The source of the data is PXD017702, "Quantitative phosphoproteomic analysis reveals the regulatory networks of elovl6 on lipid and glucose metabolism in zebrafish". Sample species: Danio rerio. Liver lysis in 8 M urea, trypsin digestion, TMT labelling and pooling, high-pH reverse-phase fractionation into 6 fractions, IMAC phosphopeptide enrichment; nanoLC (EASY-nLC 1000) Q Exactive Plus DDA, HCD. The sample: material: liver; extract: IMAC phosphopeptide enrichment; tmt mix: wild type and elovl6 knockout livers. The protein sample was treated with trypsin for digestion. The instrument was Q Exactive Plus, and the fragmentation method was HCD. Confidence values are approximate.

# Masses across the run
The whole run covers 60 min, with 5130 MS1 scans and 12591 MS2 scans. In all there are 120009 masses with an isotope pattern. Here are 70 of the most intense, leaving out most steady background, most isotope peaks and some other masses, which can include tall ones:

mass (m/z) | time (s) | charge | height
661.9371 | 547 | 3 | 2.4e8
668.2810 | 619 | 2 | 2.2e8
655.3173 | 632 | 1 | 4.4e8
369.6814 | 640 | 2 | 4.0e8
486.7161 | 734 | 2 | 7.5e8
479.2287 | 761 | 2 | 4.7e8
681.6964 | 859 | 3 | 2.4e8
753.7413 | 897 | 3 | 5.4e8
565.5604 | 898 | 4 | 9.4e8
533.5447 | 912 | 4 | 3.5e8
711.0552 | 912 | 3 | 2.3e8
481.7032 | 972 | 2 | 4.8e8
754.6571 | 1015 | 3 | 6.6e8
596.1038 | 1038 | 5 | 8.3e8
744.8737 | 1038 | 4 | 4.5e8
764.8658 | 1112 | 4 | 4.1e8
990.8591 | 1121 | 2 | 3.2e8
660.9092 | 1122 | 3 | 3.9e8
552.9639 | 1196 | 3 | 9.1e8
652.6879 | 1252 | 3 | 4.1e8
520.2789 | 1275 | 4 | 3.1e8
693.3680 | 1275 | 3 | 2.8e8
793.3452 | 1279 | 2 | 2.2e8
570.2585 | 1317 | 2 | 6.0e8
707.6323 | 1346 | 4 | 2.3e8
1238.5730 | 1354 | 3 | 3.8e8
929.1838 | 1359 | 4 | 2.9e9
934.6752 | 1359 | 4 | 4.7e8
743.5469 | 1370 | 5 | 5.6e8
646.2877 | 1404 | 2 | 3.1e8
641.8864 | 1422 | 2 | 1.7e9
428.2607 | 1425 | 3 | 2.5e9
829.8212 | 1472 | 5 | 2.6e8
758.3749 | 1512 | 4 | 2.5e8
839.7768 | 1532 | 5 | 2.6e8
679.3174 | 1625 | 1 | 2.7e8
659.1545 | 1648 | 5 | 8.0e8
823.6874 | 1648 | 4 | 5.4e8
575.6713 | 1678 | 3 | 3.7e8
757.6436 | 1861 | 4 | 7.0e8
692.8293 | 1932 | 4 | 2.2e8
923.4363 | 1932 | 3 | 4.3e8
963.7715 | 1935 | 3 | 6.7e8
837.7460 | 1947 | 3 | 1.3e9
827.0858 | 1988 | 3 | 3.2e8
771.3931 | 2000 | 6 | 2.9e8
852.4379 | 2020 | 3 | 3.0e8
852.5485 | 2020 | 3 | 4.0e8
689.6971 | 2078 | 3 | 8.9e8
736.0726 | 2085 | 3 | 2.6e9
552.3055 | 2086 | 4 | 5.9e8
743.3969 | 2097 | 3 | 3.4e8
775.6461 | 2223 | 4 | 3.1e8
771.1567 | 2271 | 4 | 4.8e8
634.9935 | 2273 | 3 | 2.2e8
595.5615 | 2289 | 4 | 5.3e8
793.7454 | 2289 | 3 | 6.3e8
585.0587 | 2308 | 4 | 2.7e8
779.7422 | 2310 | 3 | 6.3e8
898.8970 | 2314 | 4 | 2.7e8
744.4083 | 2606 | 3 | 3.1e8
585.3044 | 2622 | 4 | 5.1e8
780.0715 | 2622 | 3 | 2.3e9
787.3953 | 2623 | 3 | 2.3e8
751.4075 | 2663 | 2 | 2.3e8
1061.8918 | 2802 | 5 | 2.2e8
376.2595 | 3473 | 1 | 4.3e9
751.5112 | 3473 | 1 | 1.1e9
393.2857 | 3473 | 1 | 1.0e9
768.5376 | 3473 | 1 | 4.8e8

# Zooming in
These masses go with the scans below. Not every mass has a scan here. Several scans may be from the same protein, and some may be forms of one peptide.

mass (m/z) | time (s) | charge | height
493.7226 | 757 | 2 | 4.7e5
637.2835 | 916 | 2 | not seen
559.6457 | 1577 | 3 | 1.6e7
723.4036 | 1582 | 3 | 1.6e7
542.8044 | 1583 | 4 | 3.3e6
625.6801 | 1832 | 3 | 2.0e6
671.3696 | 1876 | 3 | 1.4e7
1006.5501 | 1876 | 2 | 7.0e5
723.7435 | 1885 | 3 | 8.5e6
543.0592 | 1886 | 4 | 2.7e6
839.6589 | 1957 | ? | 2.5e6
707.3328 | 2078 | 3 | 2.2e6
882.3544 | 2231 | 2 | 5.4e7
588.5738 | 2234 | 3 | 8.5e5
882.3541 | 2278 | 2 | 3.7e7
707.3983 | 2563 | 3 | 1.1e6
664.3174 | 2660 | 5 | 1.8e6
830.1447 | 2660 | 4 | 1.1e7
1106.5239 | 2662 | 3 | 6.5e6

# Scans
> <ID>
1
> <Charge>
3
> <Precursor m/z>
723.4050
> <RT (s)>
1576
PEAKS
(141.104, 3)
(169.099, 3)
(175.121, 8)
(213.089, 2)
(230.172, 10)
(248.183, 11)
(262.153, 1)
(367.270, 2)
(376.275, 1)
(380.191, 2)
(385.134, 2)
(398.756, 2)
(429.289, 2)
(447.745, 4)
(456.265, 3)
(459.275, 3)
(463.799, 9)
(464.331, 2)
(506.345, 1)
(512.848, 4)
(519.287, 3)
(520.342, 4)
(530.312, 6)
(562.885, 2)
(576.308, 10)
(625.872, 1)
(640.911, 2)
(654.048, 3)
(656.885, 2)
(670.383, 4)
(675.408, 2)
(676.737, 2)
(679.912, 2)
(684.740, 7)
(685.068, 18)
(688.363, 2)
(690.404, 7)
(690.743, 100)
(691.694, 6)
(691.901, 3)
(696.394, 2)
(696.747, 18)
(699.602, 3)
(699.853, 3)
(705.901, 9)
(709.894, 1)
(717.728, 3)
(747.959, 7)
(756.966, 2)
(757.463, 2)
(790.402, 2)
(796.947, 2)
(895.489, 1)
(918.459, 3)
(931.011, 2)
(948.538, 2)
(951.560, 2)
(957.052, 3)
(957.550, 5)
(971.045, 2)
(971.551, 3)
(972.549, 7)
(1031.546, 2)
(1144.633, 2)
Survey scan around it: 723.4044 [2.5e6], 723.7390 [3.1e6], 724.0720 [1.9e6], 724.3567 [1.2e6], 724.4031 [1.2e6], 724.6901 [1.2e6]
Peaks accounted for:
| m/z | ion |
|---|---|
| 175.12 | y1 |
| 429.29 | b3^2 |
| 463.80 | b4-H3PO4^2 |
| 520.34 | b5-H3PO4^2 |
| 576.31 | y5 |
| 625.87 | b6^2 |
| 640.91 | b7-H3PO4^2 |
| 690.74 | p-H3PO4^3 |
| 717.73 | p-NH3^3 |
| 747.96 | b9-H3PO4^2 |
| 790.40 | y7 |
| 796.95 | b9^2 |
| 895.49 | b11-H2O^2 |
| 918.46 | y8 |
| 1031.55 | y9 |
| 1144.63 | y10 |
Candidate: (+229.16)-RK(+229.16)NS(+79.97)LLQVDQSSVR
Estimated confidence: near certain
Protein: UV radiation resistance-associated gene (uvrag, E7EY87)

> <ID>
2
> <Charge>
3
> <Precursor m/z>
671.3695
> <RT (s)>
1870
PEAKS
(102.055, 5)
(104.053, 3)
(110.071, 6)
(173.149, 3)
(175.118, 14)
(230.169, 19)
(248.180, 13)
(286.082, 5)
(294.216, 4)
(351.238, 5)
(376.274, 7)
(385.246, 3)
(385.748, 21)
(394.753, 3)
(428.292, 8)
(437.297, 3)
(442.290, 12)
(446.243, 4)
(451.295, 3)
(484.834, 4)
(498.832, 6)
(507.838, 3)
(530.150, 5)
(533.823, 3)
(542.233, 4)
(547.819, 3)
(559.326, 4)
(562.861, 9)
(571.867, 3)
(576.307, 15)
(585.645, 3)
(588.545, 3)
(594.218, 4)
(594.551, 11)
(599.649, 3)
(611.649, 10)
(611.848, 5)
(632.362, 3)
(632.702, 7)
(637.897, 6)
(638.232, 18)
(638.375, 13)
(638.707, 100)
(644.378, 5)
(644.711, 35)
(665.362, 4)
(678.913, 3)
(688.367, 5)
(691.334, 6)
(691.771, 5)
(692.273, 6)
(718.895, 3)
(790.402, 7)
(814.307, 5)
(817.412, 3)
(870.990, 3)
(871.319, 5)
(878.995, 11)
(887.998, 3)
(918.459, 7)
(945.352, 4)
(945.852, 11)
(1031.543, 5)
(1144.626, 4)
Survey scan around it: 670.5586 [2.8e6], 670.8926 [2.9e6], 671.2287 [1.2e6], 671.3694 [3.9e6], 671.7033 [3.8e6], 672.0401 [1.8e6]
Against scan 1, this peptide measures about 156.11 Da lighter. The peaks in common include scan 1's y1, y5, y7, y8, y9 and y10. Moved by the same mass, divided by the ion's charge: scan 1's b3^2 to 351.24 (b2^2 here), b6^2 to 547.82 (b5^2 here), b9^2 to 718.90 (b8^2 here).
Peaks accounted for:
| m/z | ion |
|---|---|
| 175.12 | y1 |
| 230.17 | tag ion |
| 294.22 | b1^2 |
| 351.24 | b2^2 |
| 385.75 | b3-H3PO4^2 |
| 442.29 | b4-H3PO4^2 |
| 498.83 | b5-H3PO4^2 |
| 547.82 | b5^2 |
| 562.86 | b6-H3PO4^2 |
| 576.31 | y5 |
| 611.85 | b6^2 |
| 638.71 | p-H3PO4^3 |
| 665.36 | p-H2O^3 |
| 691.33 | y6 |
| 718.90 | b8^2 |
| 790.40 | y7 |
| 918.46 | y8 |
| 1031.54 | y9 |
| 1144.63 | y10 |
Candidate: (+229.16)-K(+229.16)NS(+79.97)LLQVDQSSVR
Estimated confidence: near certain
Protein: UV radiation resistance-associated gene (uvrag, E7EY87)

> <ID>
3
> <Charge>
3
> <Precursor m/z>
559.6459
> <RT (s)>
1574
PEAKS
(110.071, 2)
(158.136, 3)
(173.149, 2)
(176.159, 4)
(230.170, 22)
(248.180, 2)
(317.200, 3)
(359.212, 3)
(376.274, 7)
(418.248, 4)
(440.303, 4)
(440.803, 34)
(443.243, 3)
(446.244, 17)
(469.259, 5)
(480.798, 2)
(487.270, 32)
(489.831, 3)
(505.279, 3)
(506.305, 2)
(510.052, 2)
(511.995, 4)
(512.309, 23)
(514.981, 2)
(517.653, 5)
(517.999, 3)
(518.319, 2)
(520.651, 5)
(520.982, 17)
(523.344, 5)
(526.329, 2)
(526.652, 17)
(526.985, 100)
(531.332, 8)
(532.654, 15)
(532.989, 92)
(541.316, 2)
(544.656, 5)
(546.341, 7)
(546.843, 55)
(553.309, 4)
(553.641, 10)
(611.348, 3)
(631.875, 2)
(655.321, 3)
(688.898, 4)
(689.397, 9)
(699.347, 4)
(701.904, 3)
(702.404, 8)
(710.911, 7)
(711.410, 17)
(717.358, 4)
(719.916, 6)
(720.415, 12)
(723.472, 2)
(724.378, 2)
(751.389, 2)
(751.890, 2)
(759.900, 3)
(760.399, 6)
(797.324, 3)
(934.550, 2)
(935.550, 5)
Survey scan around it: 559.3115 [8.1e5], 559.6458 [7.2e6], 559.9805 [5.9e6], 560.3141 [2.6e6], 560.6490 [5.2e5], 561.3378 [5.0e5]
Peaks accounted for:
| m/z | ion |
|---|---|
| 230.17 | tag ion |
| 317.20 | b1 |
| 376.27 | y1 |
| 418.25 | b2 |
| 440.80 | y3^2 |
| 487.27 | b3-H3PO4 |
| 523.34 | y2 |
| 526.99 | p-H3PO4^3 |
| 546.84 | y5^2 |
| 553.64 | p-H2O^3 |
| 631.88 | y7-H3PO4^2 |
| 699.35 | b5-H3PO4 |
| 797.32 | b5 |
Candidate: (+229.16)-STS(+79.97)PDK(+229.16)FK(+229.16)
Estimated confidence: near certain
Protein: Ccdc6a protein (ccdc6a, Q7ZUC4)

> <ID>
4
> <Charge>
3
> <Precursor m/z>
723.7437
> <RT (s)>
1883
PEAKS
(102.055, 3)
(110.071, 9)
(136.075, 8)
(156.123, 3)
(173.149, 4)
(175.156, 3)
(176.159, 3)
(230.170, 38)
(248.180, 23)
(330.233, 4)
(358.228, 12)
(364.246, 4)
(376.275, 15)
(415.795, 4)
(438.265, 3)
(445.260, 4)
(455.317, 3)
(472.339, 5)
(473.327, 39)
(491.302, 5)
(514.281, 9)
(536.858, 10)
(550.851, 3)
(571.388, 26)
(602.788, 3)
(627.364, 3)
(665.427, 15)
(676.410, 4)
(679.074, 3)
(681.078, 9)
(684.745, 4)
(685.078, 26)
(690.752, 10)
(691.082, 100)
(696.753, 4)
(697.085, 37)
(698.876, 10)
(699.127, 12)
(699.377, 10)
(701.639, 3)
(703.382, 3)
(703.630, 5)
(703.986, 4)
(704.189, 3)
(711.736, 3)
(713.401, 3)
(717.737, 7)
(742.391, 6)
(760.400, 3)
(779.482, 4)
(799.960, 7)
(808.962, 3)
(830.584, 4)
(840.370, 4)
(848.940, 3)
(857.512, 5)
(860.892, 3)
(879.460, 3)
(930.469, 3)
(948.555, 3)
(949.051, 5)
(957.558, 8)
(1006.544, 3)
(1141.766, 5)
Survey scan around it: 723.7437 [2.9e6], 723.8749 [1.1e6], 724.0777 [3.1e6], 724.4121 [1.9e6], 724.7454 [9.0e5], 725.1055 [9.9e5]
Peaks accounted for:
| m/z | ion |
|---|---|
| 230.17 | tag ion |
| 330.23 | a1 |
| 358.23 | b1 |
| 376.28 | y1 |
| 415.80 | y3^2 |
| 445.26 | b2 |
| 455.32 | y2-H2O |
| 472.34 | y4^2 |
| 473.33 | y2 |
| 514.28 | b3-H3PO4 |
| 571.39 | y6^2 |
| 627.36 | b4-H3PO4 |
| 665.43 | y8^2 |
| 691.08 | p-H3PO4^3 |
| 717.74 | p-H2O^3 |
| 742.39 | b5-H3PO4 |
| 779.48 | y10^2 |
| 799.96 | b11-H3PO4^2 |
| 830.58 | y3 |
| 840.37 | b5 |
| 848.94 | b11^2 |
| 857.51 | y12-H3PO4^2 |
| 930.47 | b7-H3PO4 |
| 1141.77 | y6 |
Candidate: (+229.16)-QSS(+79.97)LDSTPTLK(+229.16)PK(+229.16)
Estimated confidence: near certain
Protein: Transforming acidic coiled-coil-containing protein 1 isoform X1 (tacc1, A0A8M9PU00)

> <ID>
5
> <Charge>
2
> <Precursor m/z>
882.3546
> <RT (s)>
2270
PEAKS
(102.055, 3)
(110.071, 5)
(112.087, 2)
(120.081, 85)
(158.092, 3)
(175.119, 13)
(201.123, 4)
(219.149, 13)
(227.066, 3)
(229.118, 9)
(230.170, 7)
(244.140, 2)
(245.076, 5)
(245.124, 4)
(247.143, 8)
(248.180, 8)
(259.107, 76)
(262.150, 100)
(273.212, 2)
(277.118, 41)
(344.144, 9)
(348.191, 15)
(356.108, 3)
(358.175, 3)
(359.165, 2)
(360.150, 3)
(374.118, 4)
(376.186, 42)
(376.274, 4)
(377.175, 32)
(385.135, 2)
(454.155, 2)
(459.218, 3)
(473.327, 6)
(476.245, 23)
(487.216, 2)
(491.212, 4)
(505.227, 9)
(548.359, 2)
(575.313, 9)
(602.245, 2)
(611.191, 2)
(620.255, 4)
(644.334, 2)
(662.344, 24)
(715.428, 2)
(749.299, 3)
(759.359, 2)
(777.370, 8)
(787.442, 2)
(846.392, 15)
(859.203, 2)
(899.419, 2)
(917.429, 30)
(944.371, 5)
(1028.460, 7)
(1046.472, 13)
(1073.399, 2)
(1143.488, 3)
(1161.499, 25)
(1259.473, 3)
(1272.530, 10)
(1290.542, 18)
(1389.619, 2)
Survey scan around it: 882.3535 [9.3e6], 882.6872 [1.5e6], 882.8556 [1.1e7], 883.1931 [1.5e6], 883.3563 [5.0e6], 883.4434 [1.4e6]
Peaks accounted for:
| m/z | ion |
|---|---|
| 102.06 | a1 |
| 112.09 | imm R-NH3 |
| 120.08 | imm F |
| 158.09 | y1-NH3 |
| 175.12 | y1 |
| 201.12 | internal VE-CO |
| 219.15 | internal FV-CO |
| 227.07 | internal ED-H2O |
| 229.12 | internal VE |
| 244.14 | y2-H2O |
| 245.08 | internal ED |
| 245.12 | y2-NH3 |
| 247.14 | internal FV |
| 259.11 | b2-H2O |
| 262.15 | y2 |
| 277.12 | b2 |
| 344.14 | internal VED |
| 348.19 | a3 |
| 356.11 | internal EDE-H2O |
| 358.18 | b3-H2O |
| 359.17 | y3-H2O |
| 360.15 | y3-NH3 |
| 374.12 | internal EDE |
| 376.19 | b3 |
| 377.18 | y3 |
| 459.22 | y4-NH3 |
| 476.25 | y4 |
| 487.22 | b4-H2O |
| 491.21 | internal FVED |
| 505.23 | b4 |
| 575.31 | y5 |
| 602.25 | b5-H2O |
| 620.26 | b5 |
| 644.33 | y6-H2O |
| 662.34 | y6 |
| 749.30 | b6 |
| 759.36 | y7-H2O |
| 777.37 | y7 |
| 846.39 | y8-H3PO4 |
| 917.43 | y9-H3PO4 |
| 944.37 | y8 |
| 1046.47 | y10-H3PO4 |
| 1161.50 | y11-H3PO4 |
| 1259.47 | y11 |
| 1290.54 | y12-H3PO4 |
| 1389.62 | y13-H3PO4 |
Candidate: (+42.01)-SFVEDEAS(+79.97)DSVVDSR
Estimated confidence: near certain
Protein: Nucleophosmin/nucleoplasmin, 3 (npm3, Q5BLA5)

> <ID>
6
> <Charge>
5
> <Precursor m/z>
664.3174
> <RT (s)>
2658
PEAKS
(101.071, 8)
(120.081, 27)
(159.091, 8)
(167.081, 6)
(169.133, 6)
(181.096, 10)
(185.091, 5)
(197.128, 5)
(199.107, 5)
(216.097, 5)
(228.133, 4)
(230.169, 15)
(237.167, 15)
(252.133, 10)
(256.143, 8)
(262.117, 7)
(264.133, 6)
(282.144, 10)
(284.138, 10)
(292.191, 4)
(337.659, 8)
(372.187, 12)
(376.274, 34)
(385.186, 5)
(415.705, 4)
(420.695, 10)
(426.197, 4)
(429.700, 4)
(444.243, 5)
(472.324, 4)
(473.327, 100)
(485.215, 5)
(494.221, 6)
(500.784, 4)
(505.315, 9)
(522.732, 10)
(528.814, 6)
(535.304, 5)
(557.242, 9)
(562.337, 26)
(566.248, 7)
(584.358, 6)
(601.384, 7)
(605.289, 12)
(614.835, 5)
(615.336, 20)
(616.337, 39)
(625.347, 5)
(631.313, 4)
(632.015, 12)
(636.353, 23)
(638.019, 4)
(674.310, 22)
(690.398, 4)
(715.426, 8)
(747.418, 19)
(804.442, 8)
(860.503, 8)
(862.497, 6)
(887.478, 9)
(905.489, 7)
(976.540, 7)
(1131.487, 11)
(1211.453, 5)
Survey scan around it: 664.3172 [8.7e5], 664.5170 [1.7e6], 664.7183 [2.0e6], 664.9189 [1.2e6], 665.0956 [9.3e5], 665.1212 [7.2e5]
Peaks accounted for:
| m/z | ion |
|---|---|
| 101.07 | imm Q |
| 120.08 | imm F |
| 159.09 | imm W |
| 230.17 | tag ion |
| 237.17 | y2^2 |
| 376.27 | y1 |
| 385.19 | internal TPW |
| 473.33 | y2 |
| 584.36 | y3-NH3 |
| 601.38 | y3 |
| 605.29 | b3 |
| 674.31 | b4-H3PO4 |
| 715.43 | y4 |
| 862.50 | y5 |
| 976.54 | y6 |
| 1131.49 | b9-H3PO4 |
| 1211.45 | b9-H2O |
Candidate: (+229.16)-TC(+57.02)NS(+79.97)PSEGSPTTPWTTSQINFNQPK(+229.16)
Estimated confidence: very likely
Protein: Cysteine-rich protein 3 (crip3, A0A8M9P9H3)

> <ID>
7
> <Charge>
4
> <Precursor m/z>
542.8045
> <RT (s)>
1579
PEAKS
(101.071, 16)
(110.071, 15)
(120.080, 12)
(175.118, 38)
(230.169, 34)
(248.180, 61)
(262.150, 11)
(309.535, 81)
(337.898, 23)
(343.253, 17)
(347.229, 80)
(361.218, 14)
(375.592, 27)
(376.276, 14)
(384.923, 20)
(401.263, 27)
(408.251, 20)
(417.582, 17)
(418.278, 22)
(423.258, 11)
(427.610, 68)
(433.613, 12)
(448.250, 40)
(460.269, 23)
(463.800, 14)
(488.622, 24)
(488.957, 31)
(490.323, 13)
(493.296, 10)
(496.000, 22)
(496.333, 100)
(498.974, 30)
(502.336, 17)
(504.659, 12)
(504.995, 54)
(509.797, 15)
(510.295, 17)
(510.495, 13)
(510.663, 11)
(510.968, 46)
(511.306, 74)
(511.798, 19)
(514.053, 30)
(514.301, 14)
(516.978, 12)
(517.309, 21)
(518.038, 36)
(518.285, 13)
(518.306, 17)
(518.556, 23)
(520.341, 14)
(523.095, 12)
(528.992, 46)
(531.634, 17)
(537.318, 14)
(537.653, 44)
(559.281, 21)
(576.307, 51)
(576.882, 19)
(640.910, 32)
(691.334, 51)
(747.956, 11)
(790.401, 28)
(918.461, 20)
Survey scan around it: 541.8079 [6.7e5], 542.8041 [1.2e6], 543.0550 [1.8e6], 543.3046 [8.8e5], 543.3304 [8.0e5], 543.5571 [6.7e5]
The same neutral mass as scan 1, at another charge and at about the same time. Shared peaks include scan 1's y1, y5, y7 and y8.
Peaks accounted for:
| m/z | ion |
|---|---|
| 101.07 | imm Q |
| 175.12 | y1 |
| 230.17 | tag ion |
| 361.22 | y3 |
| 417.58 | b6^3 |
| 448.25 | y4 |
| 460.27 | b7^3 |
| 463.80 | b4-H3PO4^2 |
| 493.30 | b8^3 |
| 518.31 | p-H3PO4^4 |
| 518.56 | p-H3PO4^4 iso1 |
| 520.34 | b5-H3PO4^2 |
| 531.63 | b9^3 |
| 559.28 | y5-NH3 |
| 576.31 | y5 |
| 576.88 | b6-H3PO4^2 |
| 640.91 | b7-H3PO4^2 |
| 691.33 | y6 |
| 747.96 | b9-H3PO4^2 |
| 790.40 | y7 |
| 918.46 | y8 |
Candidate: (+229.16)-RK(+229.16)NS(+79.97)LLQVDQSSVR
Estimated confidence: near certain
Protein: UV radiation resistance-associated gene (uvrag, E7EY87)

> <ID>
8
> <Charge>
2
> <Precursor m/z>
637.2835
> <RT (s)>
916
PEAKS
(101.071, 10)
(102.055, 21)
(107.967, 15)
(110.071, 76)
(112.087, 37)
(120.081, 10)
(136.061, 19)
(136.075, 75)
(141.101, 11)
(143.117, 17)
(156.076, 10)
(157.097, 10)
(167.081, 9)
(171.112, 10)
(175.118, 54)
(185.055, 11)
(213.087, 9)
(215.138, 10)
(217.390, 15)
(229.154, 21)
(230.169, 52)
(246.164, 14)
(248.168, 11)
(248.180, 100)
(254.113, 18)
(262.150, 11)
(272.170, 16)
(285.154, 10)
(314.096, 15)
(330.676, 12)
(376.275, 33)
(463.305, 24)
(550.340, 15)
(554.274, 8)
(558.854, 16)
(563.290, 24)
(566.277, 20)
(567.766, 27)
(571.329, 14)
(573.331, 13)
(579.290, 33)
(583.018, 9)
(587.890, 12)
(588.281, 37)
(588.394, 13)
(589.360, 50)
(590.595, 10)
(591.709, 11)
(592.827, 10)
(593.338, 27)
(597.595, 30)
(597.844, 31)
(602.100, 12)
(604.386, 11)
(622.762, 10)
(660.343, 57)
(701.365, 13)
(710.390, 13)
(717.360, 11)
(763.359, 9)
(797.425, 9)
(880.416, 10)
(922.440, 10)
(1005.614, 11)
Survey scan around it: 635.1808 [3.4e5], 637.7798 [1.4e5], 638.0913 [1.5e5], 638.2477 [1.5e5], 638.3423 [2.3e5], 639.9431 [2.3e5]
Peaks accounted for: -
Candidate: unidentified

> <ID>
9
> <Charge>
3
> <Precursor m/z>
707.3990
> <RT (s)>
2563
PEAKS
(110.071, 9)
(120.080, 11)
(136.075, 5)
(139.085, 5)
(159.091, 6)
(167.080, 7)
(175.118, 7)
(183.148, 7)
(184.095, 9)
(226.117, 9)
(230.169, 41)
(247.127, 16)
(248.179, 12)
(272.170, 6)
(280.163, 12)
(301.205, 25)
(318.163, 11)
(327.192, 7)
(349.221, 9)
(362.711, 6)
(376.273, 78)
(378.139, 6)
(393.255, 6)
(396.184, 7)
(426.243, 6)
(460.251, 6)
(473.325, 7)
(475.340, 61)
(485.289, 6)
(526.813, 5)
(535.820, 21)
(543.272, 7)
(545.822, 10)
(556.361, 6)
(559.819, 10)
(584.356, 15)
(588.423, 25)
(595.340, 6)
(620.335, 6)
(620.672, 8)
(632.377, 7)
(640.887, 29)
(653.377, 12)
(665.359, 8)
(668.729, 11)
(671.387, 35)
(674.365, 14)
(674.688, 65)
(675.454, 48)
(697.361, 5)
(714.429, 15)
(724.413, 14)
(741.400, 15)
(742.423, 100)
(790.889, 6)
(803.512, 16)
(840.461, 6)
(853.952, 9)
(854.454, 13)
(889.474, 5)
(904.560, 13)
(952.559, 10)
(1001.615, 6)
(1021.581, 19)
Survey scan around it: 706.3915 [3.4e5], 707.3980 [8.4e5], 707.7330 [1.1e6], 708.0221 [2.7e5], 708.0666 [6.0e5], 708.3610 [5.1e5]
Peaks accounted for:
| m/z | ion |
|---|---|
| 230.17 | tag ion |
| 301.21 | b1 |
| 376.27 | y1 |
| 378.14 | internal PIS(+79.97) |
| 393.26 | y5-H2O^2 |
| 475.34 | y2 |
| 485.29 | b3 |
| 535.82 | y8-H3PO4^2 |
| 556.36 | a4 |
| 584.36 | b4 |
| 588.42 | y3 |
| 640.89 | y10-H3PO4^2 |
| 653.38 | b5-H2O |
| 671.39 | b5 |
| 675.45 | y4 |
| 714.43 | a6 |
| 724.41 | b6-H2O |
| 742.42 | b6 |
| 803.51 | y5 |
| 904.56 | y6 |
| 952.56 | b8 |
| 1001.62 | y7 |
| 1021.58 | b9-H3PO4 |
Candidate: (+229.16)-APSVSAPIS(+79.97)PTQSLVK(+229.16)
Estimated confidence: near certain
Protein: Ras-associated and pleckstrin homology domains-containing protein 1a isoform X1 (raph1a, A0AC58GE93)

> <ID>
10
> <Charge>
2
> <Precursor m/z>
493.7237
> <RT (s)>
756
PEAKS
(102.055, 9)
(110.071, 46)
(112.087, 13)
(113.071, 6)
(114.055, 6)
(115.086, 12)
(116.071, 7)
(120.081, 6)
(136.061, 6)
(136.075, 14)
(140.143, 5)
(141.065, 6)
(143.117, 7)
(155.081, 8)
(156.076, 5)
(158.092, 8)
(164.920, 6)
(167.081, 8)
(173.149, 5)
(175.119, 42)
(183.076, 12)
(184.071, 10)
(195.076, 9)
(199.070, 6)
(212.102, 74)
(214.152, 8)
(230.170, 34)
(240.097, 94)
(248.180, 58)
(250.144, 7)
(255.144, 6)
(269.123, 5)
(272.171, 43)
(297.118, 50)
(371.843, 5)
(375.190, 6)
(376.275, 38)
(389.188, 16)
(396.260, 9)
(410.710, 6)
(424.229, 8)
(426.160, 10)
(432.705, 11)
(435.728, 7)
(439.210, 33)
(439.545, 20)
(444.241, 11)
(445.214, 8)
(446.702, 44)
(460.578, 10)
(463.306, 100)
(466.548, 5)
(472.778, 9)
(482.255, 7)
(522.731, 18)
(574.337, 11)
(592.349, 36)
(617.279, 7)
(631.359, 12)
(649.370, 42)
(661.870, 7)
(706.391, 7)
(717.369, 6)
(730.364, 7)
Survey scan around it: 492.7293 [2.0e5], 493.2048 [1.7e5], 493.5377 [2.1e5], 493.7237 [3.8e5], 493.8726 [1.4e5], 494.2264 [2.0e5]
Peaks accounted for:
| m/z | ion |
|---|---|
| 102.06 | imm E |
| 114.06 | b1 |
| 183.08 | b2-H3PO4 |
| 230.17 | tag ion |
| 240.10 | b3-H3PO4 |
| 297.12 | b4-H3PO4 |
| 376.28 | y1 |
| 426.16 | b5-H3PO4 |
| 463.31 | y2 |
| 574.34 | y3-H2O |
| 592.35 | y3 |
| 631.36 | y4-H2O |
| 649.37 | y4 |
| 706.39 | y5 |
Candidate: (+42.01)-AS(+79.97)GGESK(+229.16)
Estimated confidence: near certain
Protein: Transitional endoplasmic reticulum ATPase (vcp, Q7ZU99)

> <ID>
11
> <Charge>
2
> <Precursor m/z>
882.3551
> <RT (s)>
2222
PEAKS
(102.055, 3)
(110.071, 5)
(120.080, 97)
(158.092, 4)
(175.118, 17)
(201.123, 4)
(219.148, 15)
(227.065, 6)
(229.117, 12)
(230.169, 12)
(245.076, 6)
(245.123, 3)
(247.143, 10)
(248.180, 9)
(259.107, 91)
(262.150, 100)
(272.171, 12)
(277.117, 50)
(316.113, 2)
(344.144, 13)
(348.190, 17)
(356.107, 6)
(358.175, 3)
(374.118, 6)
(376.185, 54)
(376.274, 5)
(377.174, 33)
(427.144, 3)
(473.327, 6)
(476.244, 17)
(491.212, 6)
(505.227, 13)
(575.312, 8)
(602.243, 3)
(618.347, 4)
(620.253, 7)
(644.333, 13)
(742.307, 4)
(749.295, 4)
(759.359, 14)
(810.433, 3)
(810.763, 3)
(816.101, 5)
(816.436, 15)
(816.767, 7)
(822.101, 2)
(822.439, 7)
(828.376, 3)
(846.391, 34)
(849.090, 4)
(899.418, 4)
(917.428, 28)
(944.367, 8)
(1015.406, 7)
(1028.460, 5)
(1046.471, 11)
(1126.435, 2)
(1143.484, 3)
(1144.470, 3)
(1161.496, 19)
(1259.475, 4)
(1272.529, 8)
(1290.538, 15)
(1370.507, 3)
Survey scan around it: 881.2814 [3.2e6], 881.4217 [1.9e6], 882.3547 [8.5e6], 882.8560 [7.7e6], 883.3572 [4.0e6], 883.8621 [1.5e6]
The same precursor as scan 5. A modification may sit on another residue here, which would move the fragments between the two sites. Recurring here: that scan's b6, y1, y2, y3, y4, y5, y8 and y11.
Peaks accounted for:
| m/z | ion |
|---|---|
| 102.06 | a1 |
| 120.08 | imm F |
| 158.09 | y1-NH3 |
| 175.12 | y1 |
| 201.12 | internal VE-CO |
| 219.15 | internal FV-CO |
| 227.07 | internal ED-H2O |
| 229.12 | internal VE |
| 245.08 | internal ED |
| 245.12 | y2-NH3 |
| 247.14 | internal FV |
| 259.11 | b2-H2O |
| 262.15 | y2 |
| 277.12 | b2 |
| 316.11 | internal DEA |
| 344.14 | internal VED |
| 348.19 | a3 |
| 356.11 | internal EDE-H2O |
| 358.18 | b3-H2O |
| 374.12 | internal EDE |
| 376.19 | b3 |
| 377.17 | y3 |
| 476.24 | y4 |
| 491.21 | internal FVED |
| 505.23 | b4 |
| 575.31 | y5 |
| 602.24 | b5-H2O |
| 620.25 | b5 |
| 644.33 | y6-H3PO4 |
| 742.31 | y6 |
| 749.30 | b6 |
| 759.36 | y7-H3PO4 |
| 846.39 | y8-H3PO4 |
| 917.43 | y9-H3PO4 |
| 944.37 | y8 |
| 1015.41 | y9 |
| 1046.47 | y10-H3PO4 |
| 1126.44 | y10-H2O |
| 1161.50 | y11-H3PO4 |
| 1259.48 | y11 |
| 1290.54 | y12-H3PO4 |
| 1370.51 | y12-H2O |
Candidate: (+42.01)-SFVEDEASDS(+79.97)VVDSR
Estimated confidence: near certain
Protein: Nucleophosmin/nucleoplasmin, 3 (npm3, Q5BLA5)

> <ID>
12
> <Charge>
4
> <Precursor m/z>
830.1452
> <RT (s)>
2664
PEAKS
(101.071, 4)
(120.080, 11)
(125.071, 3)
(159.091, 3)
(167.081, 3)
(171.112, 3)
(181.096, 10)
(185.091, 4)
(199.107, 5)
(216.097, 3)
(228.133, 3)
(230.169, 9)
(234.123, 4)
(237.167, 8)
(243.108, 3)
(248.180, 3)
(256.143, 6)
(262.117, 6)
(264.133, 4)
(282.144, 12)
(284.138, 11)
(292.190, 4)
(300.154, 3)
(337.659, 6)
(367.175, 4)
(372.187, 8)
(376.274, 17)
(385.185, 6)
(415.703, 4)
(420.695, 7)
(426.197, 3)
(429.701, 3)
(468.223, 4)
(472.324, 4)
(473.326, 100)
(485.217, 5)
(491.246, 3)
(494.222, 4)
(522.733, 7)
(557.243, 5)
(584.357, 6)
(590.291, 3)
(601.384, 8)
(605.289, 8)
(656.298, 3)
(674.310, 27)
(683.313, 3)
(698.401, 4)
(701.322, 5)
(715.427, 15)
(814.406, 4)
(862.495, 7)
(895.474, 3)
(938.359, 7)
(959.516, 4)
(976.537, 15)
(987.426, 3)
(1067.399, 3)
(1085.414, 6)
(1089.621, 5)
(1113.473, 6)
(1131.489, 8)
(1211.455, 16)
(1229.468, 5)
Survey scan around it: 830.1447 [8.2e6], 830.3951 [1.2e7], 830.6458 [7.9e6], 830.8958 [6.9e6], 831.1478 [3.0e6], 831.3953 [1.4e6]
Same neutral mass as scan 6, in a different charge state and at about the same time. Recurring here: scan 6's b3, y1, y2, y2^2, y3, y4, y5 and y6.
Peaks accounted for:
| m/z | ion |
|---|---|
| 101.07 | imm Q |
| 120.08 | imm F |
| 159.09 | imm W |
| 167.08 | internal PS-H2O |
| 171.11 | internal PT-CO |
| 181.10 | internal PT-H2O |
| 185.09 | internal PS |
| 199.11 | internal PT |
| 216.10 | internal SQ |
| 228.13 | internal IN |
| 230.17 | tag ion |
| 234.12 | internal NF-CO |
| 237.17 | y2^2 |
| 243.11 | internal NQ |
| 256.14 | internal PW-CO |
| 262.12 | internal NF |
| 282.14 | internal PTT-H2O |
| 284.14 | internal PW |
| 300.15 | internal PTT |
| 367.18 | internal TPW-H2O |
| 376.27 | y1 |
| 385.19 | internal TPW |
| 473.33 | y2 |
| 491.25 | b2 |
| 584.36 | y3-NH3 |
| 601.38 | y3 |
| 605.29 | b3 |
| 674.31 | b4-H3PO4 |
| 698.40 | y4-NH3 |
| 701.32 | internal PWTTSQ |
| 715.43 | y4 |
| 862.50 | y5 |
| 895.47 | y13^2 |
| 938.36 | b6-H2O |
| 959.52 | y6-NH3 |
| 976.54 | y6 |
| 1067.40 | b7-H2O |
| 1085.41 | b7 |
| 1089.62 | y7 |
| 1131.49 | b9-H3PO4 |
| 1211.46 | b9-H2O |
| 1229.47 | b9 |
Candidate: (+229.16)-TC(+57.02)NS(+79.97)PSEGSPTTPWTTSQINFNQPK(+229.16)
Estimated confidence: near certain
Protein: Cysteine-rich protein 3 (crip3, A0A8M9P9H3)

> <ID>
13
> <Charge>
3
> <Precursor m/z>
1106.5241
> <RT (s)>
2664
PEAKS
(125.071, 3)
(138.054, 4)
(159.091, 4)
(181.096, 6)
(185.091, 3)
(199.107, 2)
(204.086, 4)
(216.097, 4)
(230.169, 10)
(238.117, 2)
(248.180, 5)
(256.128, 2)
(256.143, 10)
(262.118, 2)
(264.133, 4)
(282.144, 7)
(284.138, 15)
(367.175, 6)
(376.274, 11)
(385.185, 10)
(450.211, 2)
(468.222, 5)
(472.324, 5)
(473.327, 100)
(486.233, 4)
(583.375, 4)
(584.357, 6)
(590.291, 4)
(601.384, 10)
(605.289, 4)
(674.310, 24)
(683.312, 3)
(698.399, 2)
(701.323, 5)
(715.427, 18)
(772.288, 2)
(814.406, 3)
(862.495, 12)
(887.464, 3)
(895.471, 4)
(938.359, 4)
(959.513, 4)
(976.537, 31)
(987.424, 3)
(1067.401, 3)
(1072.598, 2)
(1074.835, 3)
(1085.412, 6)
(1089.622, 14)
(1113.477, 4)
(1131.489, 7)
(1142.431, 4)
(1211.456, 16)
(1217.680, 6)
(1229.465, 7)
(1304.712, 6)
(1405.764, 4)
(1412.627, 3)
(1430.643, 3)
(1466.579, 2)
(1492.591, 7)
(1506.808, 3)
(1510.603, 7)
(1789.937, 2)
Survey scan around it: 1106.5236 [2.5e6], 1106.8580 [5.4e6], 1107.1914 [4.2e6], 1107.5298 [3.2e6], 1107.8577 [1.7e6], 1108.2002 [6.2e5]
The same neutral mass as scan 6, at another charge and at about the same time. The peaks in common include scan 6's b3, y1, y2, y3, y4, y5 and y6.
Peaks accounted for:
| m/z | ion |
|---|---|
| 159.09 | imm W |
| 181.10 | internal PT-H2O |
| 185.09 | internal PS |
| 199.11 | internal PT |
| 216.10 | internal SQ |
| 230.17 | tag ion |
| 256.14 | internal PW-CO |
| 262.12 | internal NF |
| 284.14 | internal PW |
| 367.18 | internal TPW-H2O |
| 376.27 | y1 |
| 385.19 | internal TPW |
| 473.33 | y2 |
| 486.23 | internal TTPW |
| 583.38 | y3-H2O |
| 584.36 | y3-NH3 |
| 601.38 | y3 |
| 605.29 | b3 |
| 674.31 | b4-H3PO4 |
| 698.40 | y4-NH3 |
| 701.32 | internal PWTTSQ |
| 715.43 | y4 |
| 772.29 | b4 |
| 862.50 | y5 |
| 895.47 | y13^2 |
| 938.36 | b6-H2O |
| 959.51 | y6-NH3 |
| 976.54 | y6 |
| 1067.40 | b7-H2O |
| 1072.60 | y7-NH3 |
| 1085.41 | b7 |
| 1089.62 | y7 |
| 1131.49 | b9-H3PO4 |
| 1142.43 | b8 |
| 1211.46 | b9-H2O |
| 1217.68 | y8 |
| 1229.47 | b9 |
| 1304.71 | y9 |
| 1405.76 | y10 |
| 1430.64 | b12-H3PO4 |
| 1506.81 | y11 |
| 1510.60 | b12-H2O |
| 1789.94 | y13 |
Candidate: (+229.16)-TC(+57.02)NS(+79.97)PSEGSPTTPWTTSQINFNQPK(+229.16)
Estimated confidence: near certain
Protein: Cysteine-rich protein 3 (crip3, A0A8M9P9H3)

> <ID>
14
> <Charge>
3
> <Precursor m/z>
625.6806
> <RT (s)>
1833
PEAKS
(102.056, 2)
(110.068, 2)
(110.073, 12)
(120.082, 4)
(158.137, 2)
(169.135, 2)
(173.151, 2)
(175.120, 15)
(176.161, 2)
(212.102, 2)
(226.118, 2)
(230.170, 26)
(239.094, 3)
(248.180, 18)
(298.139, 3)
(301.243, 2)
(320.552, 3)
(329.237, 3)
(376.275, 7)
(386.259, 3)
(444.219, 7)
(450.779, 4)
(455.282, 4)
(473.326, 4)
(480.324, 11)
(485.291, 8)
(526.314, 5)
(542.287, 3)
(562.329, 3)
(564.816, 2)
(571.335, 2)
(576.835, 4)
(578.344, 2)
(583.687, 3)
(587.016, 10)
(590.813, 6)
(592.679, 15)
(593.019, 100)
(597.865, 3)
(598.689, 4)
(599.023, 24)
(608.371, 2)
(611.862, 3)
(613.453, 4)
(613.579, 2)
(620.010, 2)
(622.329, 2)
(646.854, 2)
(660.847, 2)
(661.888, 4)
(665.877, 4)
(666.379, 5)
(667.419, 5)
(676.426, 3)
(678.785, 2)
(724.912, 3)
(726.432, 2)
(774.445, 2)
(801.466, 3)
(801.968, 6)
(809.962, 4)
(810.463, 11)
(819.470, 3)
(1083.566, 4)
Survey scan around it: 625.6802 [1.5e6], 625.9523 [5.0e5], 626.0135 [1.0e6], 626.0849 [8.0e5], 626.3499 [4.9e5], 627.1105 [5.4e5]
Peaks accounted for:
| m/z | ion |
|---|---|
| 110.07 | imm H |
| 175.12 | y1 |
| 230.17 | tag ion |
| 301.24 | a1 |
| 329.24 | b1 |
| 386.26 | b2 |
| 444.22 | y4 |
| 455.28 | b3-H3PO4 |
| 526.31 | y7^2 |
| 576.84 | y8^2 |
| 593.02 | p-H3PO4^3 |
| 661.89 | y10^2 |
| 667.42 | b9-H3PO4^2 |
| 724.91 | y12-H3PO4^2 |
| 726.43 | b6-H3PO4 |
| 801.97 | b12-H3PO4^2 |
Candidate: (+229.16)-VGS(+79.97)AVTHLK(+229.16)PGDR
Estimated confidence: near certain
Protein: Sorbitol dehydrogenase (sord, F1Q713)

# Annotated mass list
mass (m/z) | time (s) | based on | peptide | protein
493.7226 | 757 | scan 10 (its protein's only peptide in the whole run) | (+42.01)-AS(+79.97)GGESK(+229.16) | vcp (rests on one peptide)
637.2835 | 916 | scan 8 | not assigned | -
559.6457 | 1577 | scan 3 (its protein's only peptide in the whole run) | (+229.16)-STS(+79.97)PDK(+229.16)FK(+229.16) | ccdc6a (rests on one peptide)
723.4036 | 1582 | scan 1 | (+229.16)-RK(+229.16)NS(+79.97)LLQVDQSSVR | uvrag
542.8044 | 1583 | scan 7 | (+229.16)-RK(+229.16)NS(+79.97)LLQVDQSSVR | uvrag
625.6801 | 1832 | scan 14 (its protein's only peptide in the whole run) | (+229.16)-VGS(+79.97)AVTHLK(+229.16)PGDR | sord (rests on one peptide)
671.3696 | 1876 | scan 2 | (+229.16)-K(+229.16)NS(+79.97)LLQVDQSSVR | uvrag
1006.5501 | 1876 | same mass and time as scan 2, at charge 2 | (+229.16)-K(+229.16)NS(+79.97)LLQVDQSSVR | uvrag
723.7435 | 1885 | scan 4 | (+229.16)-QSS(+79.97)LDSTPTLK(+229.16)PK(+229.16) | tacc1
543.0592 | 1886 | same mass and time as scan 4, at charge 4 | (+229.16)-QSS(+79.97)LDSTPTLK(+229.16)PK(+229.16) | tacc1
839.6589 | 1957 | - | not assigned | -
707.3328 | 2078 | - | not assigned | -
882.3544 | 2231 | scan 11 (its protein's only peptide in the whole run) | (+42.01)-SFVEDEASDS(+79.97)VVDSR | npm3 (rests on one peptide)
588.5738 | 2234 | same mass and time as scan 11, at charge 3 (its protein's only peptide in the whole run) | (+42.01)-SFVEDEASDS(+79.97)VVDSR | npm3 (rests on one peptide)
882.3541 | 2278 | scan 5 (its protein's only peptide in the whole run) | (+42.01)-SFVEDEAS(+79.97)DSVVDSR | npm3 (rests on one peptide)
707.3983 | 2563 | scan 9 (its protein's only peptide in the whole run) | (+229.16)-APSVSAPIS(+79.97)PTQSLVK(+229.16) | raph1a (rests on one peptide)
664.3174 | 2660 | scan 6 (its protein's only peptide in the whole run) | (+229.16)-TC(+57.02)NS(+79.97)PSEGSPTTPWTTSQINFNQPK(+229.16) | crip3 (rests on one peptide)
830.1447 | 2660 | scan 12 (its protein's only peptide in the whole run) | (+229.16)-TC(+57.02)NS(+79.97)PSEGSPTTPWTTSQINFNQPK(+229.16) | crip3 (rests on one peptide)
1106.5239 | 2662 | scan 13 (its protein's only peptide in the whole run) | (+229.16)-TC(+57.02)NS(+79.97)PSEGSPTTPWTTSQINFNQPK(+229.16) | crip3 (rests on one peptide)

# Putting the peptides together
- Scans 1, 2 and 7: 2 peptides of UV radiation resistance-associated gene (uvrag, E7EY87). These scans cover residues 172-185 of its 693 residues.